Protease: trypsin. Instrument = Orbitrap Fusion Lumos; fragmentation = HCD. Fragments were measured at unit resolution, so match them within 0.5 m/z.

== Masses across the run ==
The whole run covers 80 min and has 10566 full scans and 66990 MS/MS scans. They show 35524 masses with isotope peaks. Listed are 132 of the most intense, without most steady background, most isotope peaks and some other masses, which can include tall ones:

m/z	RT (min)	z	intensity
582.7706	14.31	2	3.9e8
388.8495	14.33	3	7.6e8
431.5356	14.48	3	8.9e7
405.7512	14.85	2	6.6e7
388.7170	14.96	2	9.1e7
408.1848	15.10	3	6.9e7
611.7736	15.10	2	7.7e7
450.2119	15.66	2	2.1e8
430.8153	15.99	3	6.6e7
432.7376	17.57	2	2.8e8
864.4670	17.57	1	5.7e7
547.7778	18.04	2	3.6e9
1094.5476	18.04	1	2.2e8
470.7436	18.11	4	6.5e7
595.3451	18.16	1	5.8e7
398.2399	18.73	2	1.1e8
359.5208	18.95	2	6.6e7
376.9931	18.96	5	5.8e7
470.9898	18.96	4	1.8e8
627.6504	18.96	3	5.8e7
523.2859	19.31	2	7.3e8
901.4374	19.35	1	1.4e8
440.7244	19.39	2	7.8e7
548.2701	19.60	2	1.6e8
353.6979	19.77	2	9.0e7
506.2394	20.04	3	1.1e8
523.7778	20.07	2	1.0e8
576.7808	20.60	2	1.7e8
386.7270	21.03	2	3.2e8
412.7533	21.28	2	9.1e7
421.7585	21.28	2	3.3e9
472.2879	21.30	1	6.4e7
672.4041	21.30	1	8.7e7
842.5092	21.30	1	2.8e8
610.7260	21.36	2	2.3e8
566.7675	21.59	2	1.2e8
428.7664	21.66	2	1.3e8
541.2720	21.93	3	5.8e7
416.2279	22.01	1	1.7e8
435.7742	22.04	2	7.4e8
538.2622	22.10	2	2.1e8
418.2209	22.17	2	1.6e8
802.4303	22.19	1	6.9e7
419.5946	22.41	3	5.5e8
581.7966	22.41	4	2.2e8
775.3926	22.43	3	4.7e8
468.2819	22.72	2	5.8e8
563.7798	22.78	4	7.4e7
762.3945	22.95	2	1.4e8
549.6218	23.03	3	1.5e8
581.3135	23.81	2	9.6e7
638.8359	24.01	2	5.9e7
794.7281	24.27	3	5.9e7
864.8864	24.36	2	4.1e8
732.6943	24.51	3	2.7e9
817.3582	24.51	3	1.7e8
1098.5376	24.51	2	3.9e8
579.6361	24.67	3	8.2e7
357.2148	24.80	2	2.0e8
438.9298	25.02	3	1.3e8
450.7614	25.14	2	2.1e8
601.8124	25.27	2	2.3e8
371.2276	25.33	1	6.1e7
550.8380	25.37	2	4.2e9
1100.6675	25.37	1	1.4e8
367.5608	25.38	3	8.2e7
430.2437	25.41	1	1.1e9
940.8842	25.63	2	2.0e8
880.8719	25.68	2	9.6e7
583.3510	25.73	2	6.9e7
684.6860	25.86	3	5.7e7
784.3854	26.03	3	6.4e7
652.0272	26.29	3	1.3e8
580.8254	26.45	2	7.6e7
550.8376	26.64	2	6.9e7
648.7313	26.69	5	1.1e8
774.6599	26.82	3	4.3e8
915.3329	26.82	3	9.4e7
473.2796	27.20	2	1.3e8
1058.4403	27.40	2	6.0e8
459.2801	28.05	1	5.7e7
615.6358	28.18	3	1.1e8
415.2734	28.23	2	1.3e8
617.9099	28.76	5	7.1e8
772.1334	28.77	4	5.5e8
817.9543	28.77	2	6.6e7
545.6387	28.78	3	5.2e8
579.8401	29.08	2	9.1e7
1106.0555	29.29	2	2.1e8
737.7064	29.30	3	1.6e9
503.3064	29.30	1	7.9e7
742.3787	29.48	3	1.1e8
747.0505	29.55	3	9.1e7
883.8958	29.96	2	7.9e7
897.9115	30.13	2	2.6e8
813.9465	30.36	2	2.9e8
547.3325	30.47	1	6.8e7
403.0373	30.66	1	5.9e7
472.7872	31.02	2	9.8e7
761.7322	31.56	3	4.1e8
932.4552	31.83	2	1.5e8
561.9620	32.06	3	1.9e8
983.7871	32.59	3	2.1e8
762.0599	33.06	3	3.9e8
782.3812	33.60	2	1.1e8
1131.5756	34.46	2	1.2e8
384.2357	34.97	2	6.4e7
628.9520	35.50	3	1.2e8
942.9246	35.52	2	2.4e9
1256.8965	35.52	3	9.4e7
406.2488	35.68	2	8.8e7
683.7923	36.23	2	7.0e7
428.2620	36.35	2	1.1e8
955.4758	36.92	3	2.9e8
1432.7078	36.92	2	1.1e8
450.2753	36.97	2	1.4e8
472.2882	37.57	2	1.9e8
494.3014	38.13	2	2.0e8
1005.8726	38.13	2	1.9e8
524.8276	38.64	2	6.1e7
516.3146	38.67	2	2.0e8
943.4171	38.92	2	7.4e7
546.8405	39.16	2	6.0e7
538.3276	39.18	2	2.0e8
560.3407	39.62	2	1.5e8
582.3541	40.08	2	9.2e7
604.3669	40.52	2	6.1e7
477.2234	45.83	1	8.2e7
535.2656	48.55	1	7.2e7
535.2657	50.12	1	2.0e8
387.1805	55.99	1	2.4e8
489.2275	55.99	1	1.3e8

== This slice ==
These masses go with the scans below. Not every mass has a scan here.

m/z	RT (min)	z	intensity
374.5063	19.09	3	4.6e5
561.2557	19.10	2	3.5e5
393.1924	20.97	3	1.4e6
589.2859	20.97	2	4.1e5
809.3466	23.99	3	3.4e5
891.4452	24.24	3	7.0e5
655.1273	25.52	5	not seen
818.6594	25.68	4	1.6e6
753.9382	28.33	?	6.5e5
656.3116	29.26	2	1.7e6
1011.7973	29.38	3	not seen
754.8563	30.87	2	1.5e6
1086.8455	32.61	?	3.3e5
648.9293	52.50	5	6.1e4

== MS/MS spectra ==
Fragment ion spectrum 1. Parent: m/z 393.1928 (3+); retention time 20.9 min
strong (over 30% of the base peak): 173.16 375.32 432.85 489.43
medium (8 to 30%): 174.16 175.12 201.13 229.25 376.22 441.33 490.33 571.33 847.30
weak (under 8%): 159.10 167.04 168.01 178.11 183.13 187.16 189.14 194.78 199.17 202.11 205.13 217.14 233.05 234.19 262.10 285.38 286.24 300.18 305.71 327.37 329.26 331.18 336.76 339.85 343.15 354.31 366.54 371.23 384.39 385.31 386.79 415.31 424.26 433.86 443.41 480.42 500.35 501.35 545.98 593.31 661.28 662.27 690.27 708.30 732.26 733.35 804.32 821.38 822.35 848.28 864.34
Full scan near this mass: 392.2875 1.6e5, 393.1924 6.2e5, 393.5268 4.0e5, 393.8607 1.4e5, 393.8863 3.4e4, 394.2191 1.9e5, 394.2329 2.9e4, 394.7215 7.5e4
Putative IDs:
  SLLDAC[Carboxymethyl]EGRR	99%
Ion assignments: {"a_2": 173.16, "y_8^2": 489.43, "y_6^2": 375.32, "y_7^2": 432.85, "b_2": 201.13, "y_1": 175.12, "b_8 or y_7-NH3": 847.30, "a_3": 286.24, "b_6": 661.28, "y_3-NH3": 371.23, "b_2-H2O": 183.13, "y_7": 864.34}

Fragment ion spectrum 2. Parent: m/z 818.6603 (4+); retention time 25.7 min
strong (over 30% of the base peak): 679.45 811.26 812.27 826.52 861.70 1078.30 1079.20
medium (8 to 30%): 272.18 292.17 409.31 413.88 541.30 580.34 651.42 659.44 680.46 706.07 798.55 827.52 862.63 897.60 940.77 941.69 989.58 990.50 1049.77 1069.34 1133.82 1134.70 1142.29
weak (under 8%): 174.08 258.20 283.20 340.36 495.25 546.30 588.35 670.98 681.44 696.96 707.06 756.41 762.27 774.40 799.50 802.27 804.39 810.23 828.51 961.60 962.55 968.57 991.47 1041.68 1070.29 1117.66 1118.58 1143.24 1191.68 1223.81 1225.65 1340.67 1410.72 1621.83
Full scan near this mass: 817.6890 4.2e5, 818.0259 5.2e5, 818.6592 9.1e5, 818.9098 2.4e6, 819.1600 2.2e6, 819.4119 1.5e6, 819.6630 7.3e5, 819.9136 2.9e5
Putative IDs:
  RTPPAGVFYQGW[Dioxidation]SATPIANGSLGHDIHHPR	85%
Ion assignments: {"y_15^2": 811.26, "y_20^2": 1078.30, "b_8 or b_15^2": 826.52, "b_7": 679.45, "y_16^2": 861.70, "y_2": 272.18, "y_18^2": 940.77, "b_7 13C": 680.46, "y_13^2": 706.07, "b_9": 989.58, "b_6": 580.34, "y_9^2 or y_15^3": 541.30, "y_20-H2O^2": 1069.34, "a_8": 798.55, "y_3": 409.31, "b_9 13C": 990.50, "a_7": 651.42, "y_5": 659.44, "y_19^2": 1049.77, "y_21^2": 1142.29, "b_8^2": 413.88, "b_10": 1117.66, "b_2": 258.20, "y_8": 968.57, "a_9": 961.60, "y_22^2": 1223.81, "y_6-H2O": 756.41, "b_7^2": 340.36, "y_4": 546.30, "y_11": 1225.65, "y_6": 774.40}

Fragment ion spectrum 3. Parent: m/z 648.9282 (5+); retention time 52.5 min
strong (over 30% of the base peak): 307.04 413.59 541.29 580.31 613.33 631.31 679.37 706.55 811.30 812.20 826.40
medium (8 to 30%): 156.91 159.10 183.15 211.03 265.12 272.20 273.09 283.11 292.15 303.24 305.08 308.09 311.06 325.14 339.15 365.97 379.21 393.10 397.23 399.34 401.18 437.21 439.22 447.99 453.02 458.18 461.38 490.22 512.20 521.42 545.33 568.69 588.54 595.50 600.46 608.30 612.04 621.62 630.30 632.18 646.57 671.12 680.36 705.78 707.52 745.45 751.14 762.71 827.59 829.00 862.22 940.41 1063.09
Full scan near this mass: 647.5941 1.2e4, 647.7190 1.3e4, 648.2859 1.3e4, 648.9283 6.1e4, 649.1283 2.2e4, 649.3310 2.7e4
Against scan 2, this peptide measures about 31.01 Da lighter. Shared peaks include scan 2's b_6, b_7, b_8^2, y_2, y_13^2 and y_15^2.
Putative IDs:
  RTPPAGVFYQGWSATPIAN[Deamidated]GSLGHDIHHPR	85%
Ion assignments: {"y_15^3 or y_9^2": 541.29, "y_15^2": 811.30, "b_6": 580.31, "y_11^2": 613.33, "b_8": 826.40, "y_13^2": 706.55, "b_7": 679.37, "b_8^2": 413.59, "imm. W": 159.10, "y_2": 272.20, "y_16^2": 862.22, "b_7 13C": 680.36, "b_8 13C": 827.59}

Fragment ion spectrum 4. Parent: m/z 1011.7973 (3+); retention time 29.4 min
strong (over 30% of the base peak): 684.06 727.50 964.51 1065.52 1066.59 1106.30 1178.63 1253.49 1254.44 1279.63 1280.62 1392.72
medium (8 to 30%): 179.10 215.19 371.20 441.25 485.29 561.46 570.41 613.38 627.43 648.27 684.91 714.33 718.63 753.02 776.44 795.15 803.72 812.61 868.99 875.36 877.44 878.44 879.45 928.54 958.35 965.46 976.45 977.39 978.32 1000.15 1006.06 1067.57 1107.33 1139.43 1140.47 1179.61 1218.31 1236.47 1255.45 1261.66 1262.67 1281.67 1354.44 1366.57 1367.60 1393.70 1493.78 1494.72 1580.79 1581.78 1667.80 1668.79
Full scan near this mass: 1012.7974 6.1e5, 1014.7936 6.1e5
Putative IDs:
  TPQNSADC[Carboxymethyl]TYNLSSTLTLTSTQYNSHK	95%
Ion assignments: {"y_9": 1065.52, "y_11": 1279.63, "b_12^2": 684.06, "y_10": 1178.63, "b_11": 1253.49, "y_11 13C": 1280.62, "y_9 13C": 1066.59, "b_13^2": 727.50, "y_8": 964.51, "b_11 13C": 1254.44, "y_12": 1392.72, "y_10 13C": 1179.61, "b_9": 976.45, "y_7": 877.44, "y_21^3 or b_15-H2O^2": 812.61, "b_11^2": 627.43, "y_8 13C": 965.46, "y_14": 1580.79, "y_15": 1667.80, "b_10": 1139.43, "y_12 13C": 1393.70, "b_12": 1366.57, "y_24^2": 1354.44, "b_17^2": 928.54, "y_7 13C": 878.44, "y_13": 1493.78, "y_4": 485.29, "y_5": 648.27, "y_6": 776.44, "b_9-H2O": 958.35, "y_15 13C": 1668.79, "y_3": 371.20, "y_14 13C": 1581.78, "p-H2O^3": 1006.06, "b_16-H2O^2": 868.99, "b_10 13C": 1140.47, "b_10^2": 570.41, "b_12 13C": 1367.60, "y_13 13C": 1494.72, "b_11-NH3": 1236.47, "y_11-NH3": 1262.67, "y_26^3": 978.32, "b_9 13C": 977.39, "b_4": 441.25, "b_7": 714.33, "y_21^2": 1218.31, "y_11-H2O": 1261.66, "b_8": 875.36}

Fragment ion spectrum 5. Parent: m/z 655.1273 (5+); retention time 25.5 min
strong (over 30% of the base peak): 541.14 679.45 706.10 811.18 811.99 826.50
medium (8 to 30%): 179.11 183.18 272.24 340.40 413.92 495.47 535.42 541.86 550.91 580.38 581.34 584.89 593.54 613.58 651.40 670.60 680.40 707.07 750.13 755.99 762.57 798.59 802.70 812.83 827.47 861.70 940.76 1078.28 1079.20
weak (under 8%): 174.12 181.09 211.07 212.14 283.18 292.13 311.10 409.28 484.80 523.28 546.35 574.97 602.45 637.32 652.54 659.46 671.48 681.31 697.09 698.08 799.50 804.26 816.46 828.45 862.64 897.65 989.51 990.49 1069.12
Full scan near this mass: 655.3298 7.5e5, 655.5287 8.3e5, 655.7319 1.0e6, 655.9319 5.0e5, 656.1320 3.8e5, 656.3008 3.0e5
Same neutral mass as scan 2, at another charge and at about the same time. Recurring here: that scan's y_3, y_4, y_5, y_13^2, y_15^2, y_16^2, y_18^2 and y_20^2.
Putative IDs:
  RTPPAGVFYQGW[Dioxidation]SATPIANGSLGHDIHHPR	85%
Ion assignments: {"y_15^2": 811.18, "b_7": 679.45, "y_13^2": 706.10, "y_15^3": 541.14, "b_8 or b_15^2": 826.50, "b_6": 580.38, "b_7 13C": 680.40, "y_16^2": 861.70, "y_12^2": 670.60, "y_14^2": 762.57, "y_2": 272.24, "y_11^2": 613.58, "y_20^2": 1078.28, "y_18^2": 940.76, "b_6 13C": 581.34, "b_8^2": 413.92, "a_8": 798.59, "y_10^2": 584.89, "b_9^2": 495.47, "b_7^2": 340.40, "y_3": 409.28, "b_9": 989.51, "y_4": 546.35, "y_8^2": 484.80, "y_5": 659.46, "y_20-H2O^2": 1069.12, "b_5": 523.28}

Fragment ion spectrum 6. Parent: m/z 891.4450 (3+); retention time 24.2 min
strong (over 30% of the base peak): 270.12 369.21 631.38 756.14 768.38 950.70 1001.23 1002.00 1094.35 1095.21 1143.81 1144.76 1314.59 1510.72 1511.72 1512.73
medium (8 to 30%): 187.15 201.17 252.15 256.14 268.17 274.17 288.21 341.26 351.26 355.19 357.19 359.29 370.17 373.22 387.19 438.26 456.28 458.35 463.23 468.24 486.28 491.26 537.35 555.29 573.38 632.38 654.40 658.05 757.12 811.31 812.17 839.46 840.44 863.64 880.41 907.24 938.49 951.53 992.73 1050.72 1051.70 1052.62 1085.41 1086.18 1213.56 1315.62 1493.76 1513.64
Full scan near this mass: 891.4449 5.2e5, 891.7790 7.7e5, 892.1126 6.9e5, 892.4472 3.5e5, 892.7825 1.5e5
Putative IDs:
  LSSVVSVTSSSQPVTC[Carboxymethyl]NVAHPATNTK	99%
Ion assignments: {"y_14": 1510.72, "y_6": 631.38, "y_19^2": 1001.23, "y_21^2": 1094.35, "y_14 13C": 1511.72, "y_14^2": 756.14, "y_22^2": 1143.81, "b_3-H2O": 270.12, "b_4-H2O": 369.21, "y_18^2": 950.70, "y_7": 768.38, "y_12": 1314.59, "y_12 13C": 1315.62, "y_6 13C": 632.38, "y_8": 839.46, "y_20^2": 1050.72, "y_17^2": 907.24, "y_16^2": 863.64, "b_4": 387.19, "b_6-H2O": 555.29, "y_11": 1213.56, "b_5-H2O": 468.24, "y_12^2": 658.05, "b_5": 486.28, "b_2": 201.17, "b_3": 288.21, "b_4-H2O 13C": 370.17, "b_6": 573.38, "b_7-H2O": 654.40, "y_8 13C": 840.44, "y_9": 938.49, "y_4": 463.23}

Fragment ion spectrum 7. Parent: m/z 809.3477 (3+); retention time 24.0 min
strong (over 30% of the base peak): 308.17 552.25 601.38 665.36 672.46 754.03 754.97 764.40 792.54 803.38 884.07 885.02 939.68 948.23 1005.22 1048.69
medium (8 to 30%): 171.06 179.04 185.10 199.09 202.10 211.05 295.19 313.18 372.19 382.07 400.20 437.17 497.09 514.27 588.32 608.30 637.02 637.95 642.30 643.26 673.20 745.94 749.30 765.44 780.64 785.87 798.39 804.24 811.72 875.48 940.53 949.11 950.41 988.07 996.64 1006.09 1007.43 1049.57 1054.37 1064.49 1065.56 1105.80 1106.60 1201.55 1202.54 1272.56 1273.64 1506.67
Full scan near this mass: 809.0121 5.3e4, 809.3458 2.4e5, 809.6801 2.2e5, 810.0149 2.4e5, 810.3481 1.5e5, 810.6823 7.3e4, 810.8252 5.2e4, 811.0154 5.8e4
Putative IDs:
  ESNSNQC[Carboxymethyl]VYAAHNSVVIDEC[Carboxymethyl]K	99%
Ion assignments: {"y_15^2": 884.07, "y_13^2": 754.03, "y_18^2": 1048.69, "y_12^2": 672.46, "y_16^2": 948.23, "y_5": 665.36, "y_17^2": 1005.22, "y_10^2": 601.38, "y_6": 764.40, "y_4": 552.25, "y_2": 308.17, "y_10": 1201.55, "b_3-H2O": 313.18, "y_9": 1064.49, "y_8": 950.41, "b_4-H2O": 400.20, "b_2-H2O": 199.09, "y_10 13C": 1202.54, "y_11^2": 637.02, "b_6-H2O": 642.30, "y_11": 1272.56, "y_19^2": 1105.80, "y_6 13C": 765.44, "y_11 13C": 1273.64, "y_9 13C": 1065.56, "b_5-H2O": 514.27, "y_13": 1506.67, "y_3": 437.17}

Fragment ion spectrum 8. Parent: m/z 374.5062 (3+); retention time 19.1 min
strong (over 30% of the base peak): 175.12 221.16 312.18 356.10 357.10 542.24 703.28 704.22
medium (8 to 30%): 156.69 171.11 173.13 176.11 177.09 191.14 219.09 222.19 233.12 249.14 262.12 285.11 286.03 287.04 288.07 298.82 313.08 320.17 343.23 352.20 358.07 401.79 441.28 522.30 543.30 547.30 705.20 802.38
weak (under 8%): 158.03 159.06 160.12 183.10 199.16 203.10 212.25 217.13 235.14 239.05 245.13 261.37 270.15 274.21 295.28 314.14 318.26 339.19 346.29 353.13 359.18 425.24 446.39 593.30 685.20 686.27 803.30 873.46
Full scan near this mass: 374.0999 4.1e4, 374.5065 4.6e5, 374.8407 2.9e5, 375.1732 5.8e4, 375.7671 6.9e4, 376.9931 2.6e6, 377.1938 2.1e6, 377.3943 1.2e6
Putative IDs:
  TFAVC[Carboxymethyl]TEHR	99%
Ion assignments: {"a_2": 221.16, "y_5": 703.28, "y_1": 175.12, "y_2": 312.18, "y_5 13C": 704.22, "y_4": 542.24, "y_6": 802.38, "y_6^2": 401.79, "y_4 13C": 543.30, "y_5^2": 352.20, "y_3": 441.28, "y_5-H2O^2": 343.23, "b_2": 249.14, "y_2^2": 156.69, "b_3": 320.17, "y_5-NH3": 686.27, "y_6 13C": 803.30, "y_7": 873.46}

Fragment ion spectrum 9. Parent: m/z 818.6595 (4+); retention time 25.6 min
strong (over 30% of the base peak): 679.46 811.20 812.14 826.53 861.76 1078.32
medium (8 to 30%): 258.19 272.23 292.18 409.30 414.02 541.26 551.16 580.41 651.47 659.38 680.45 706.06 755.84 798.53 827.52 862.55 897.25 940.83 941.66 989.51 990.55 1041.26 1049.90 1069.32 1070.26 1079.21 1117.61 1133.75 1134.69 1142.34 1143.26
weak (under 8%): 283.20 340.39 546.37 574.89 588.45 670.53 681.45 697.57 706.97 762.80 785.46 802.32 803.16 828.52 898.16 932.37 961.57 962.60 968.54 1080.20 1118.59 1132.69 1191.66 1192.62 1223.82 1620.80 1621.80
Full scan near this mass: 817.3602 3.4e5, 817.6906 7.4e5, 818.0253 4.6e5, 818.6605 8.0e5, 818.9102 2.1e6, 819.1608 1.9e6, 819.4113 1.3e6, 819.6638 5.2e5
The same precursor as scan 2 and at about the same time. Recurring here: that scan's y_8, y_13^2, y_15^2, y_16^2, y_19^2, y_20^2, y_21^2 and y_22^2.
Putative IDs:
  RTPPAGVFYQGW[Dioxidation]SATPIANGSLGHDIHHPR	85%
Ion assignments: {"y_15^2": 811.20, "y_20^2": 1078.32, "b_8 or b_15^2": 826.53, "b_7": 679.46, "y_16^2": 861.76, "y_17^2": 897.25, "b_7 13C": 680.45, "y_18^2 or y_26^3": 940.83, "y_2": 272.23, "y_15^3 or y_9^2": 541.26, "b_9": 989.51, "y_13^2": 706.06, "y_20-H2O^2": 1069.32, "b_6": 580.41, "b_9 13C": 990.55, "b_10": 1117.61, "y_21^2": 1142.34, "y_19^2": 1049.90, "b_8^2": 414.02, "a_7": 651.47, "y_3": 409.30, "b_2": 258.19, "a_8": 798.53, "y_5": 659.38, "b_10 13C": 1118.59, "y_8": 968.54, "a_9": 961.57, "y_16^3": 574.89, "b_7^2": 340.39, "y_4": 546.37, "y_15 13C": 1621.80, "y_15": 1620.80, "y_22^2": 1223.82, "y_12^2": 670.53}

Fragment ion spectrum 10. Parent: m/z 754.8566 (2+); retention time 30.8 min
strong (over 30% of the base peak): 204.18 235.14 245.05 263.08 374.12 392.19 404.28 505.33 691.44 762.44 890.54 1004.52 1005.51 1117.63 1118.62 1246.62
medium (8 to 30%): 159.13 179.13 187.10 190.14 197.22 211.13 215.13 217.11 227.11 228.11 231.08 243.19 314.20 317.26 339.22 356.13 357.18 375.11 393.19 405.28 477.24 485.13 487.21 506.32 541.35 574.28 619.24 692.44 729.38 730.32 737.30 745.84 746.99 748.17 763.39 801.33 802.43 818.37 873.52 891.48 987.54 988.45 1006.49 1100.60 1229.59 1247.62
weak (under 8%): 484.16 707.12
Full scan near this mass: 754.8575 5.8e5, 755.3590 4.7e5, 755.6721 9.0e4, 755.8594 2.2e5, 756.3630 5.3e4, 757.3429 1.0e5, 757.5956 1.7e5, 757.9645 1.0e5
Putative IDs:
  C[Carboxymethyl]TELNQAWTSLGK	99%
Ion assignments: {"y_9": 1004.52, "y_5": 505.33, "b_3": 392.19, "y_7": 762.44, "b_3-H2O": 374.12, "y_6": 691.44, "y_9 13C": 1005.51, "b_2-H2O": 245.05, "y_10": 1117.63, "y_2": 204.18, "y_4": 404.28, "b_2": 263.08, "a_2": 235.14, "y_8": 890.54, "y_11": 1246.62, "y_10 13C": 1118.62, "y_7 13C": 763.39, "y_6 13C": 692.44, "y_3": 317.26, "y_8-NH3": 873.52, "y_9-NH3": 987.54, "y_11 13C": 1247.62, "y_5 13C": 506.32, "y_8 13C": 891.48, "b_4-H2O": 487.21, "imm. W": 159.13, "b_7-NH3": 801.33, "y_9-NH3 13C": 988.45, "b_3 13C": 393.19, "b_3-H2O 13C": 375.11, "y_4 13C": 405.28, "b_6-NH3": 730.32, "b_5": 619.24, "y_10-NH3": 1100.60, "a_4": 477.24, "b_7": 818.37, "p-H2O^2": 745.84, "b_6-H2O": 729.38, "y_2-NH3": 187.10, "b_7-NH3 13C": 802.43}

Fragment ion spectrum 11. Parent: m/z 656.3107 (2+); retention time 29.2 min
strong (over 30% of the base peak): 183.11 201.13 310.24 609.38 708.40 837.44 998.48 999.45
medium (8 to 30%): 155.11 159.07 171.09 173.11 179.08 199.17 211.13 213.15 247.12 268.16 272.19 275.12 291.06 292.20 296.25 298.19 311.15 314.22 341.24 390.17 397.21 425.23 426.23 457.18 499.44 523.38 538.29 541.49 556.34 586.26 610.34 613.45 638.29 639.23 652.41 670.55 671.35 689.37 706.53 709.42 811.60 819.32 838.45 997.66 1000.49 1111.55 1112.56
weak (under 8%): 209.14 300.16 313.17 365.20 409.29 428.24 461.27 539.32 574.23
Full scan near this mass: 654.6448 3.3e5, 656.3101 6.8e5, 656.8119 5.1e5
Putative IDs:
  EAIC[Carboxymethyl]EVALDYK	99%
Ion assignments: {"y_8": 998.48, "b_2": 201.13, "y_8 13C": 999.45, "y_5": 609.38, "y_2": 310.24, "y_7": 837.44, "y_6": 708.40, "b_2-H2O": 183.11, "a_2": 173.11, "y_9": 1111.55, "y_3": 425.23, "y_7 13C": 838.45, "y_5 13C": 610.34, "b_3-H2O or y_5-H2O^2": 296.25, "y_4": 538.29, "y_9 13C": 1112.56, "y_6 13C": 709.42, "y_3 13C": 426.23, "b_4-H2O": 457.18, "b_3": 314.22, "b_5-H2O": 586.26, "y_9^2": 556.34, "y_4 13C": 539.32}

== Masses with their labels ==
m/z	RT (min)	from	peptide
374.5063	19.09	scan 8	TFAVC[Carboxymethyl]TEHR
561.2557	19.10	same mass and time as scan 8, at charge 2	TFAVC[Carboxymethyl]TEHR
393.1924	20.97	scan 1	SLLDAC[Carboxymethyl]EGRR
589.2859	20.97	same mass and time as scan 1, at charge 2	SLLDAC[Carboxymethyl]EGRR
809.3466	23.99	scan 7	ESNSNQC[Carboxymethyl]VYAAHNSVVIDEC[Carboxymethyl]K
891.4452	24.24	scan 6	LSSVVSVTSSSQPVTC[Carboxymethyl]NVAHPATNTK
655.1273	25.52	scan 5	RTPPAGVFYQGW[Dioxidation]SATPIANGSLGHDIHHPR
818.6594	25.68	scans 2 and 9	RTPPAGVFYQGW[Dioxidation]SATPIANGSLGHDIHHPR
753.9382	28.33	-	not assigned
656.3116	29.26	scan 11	EAIC[Carboxymethyl]EVALDYK
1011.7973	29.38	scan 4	TPQNSADC[Carboxymethyl]TYNLSSTLTLTSTQYNSHK
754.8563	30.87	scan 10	C[Carboxymethyl]TELNQAWTSLGK
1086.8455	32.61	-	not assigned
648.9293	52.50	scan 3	RTPPAGVFYQGWSATPIAN[Deamidated]GSLGHDIHHPR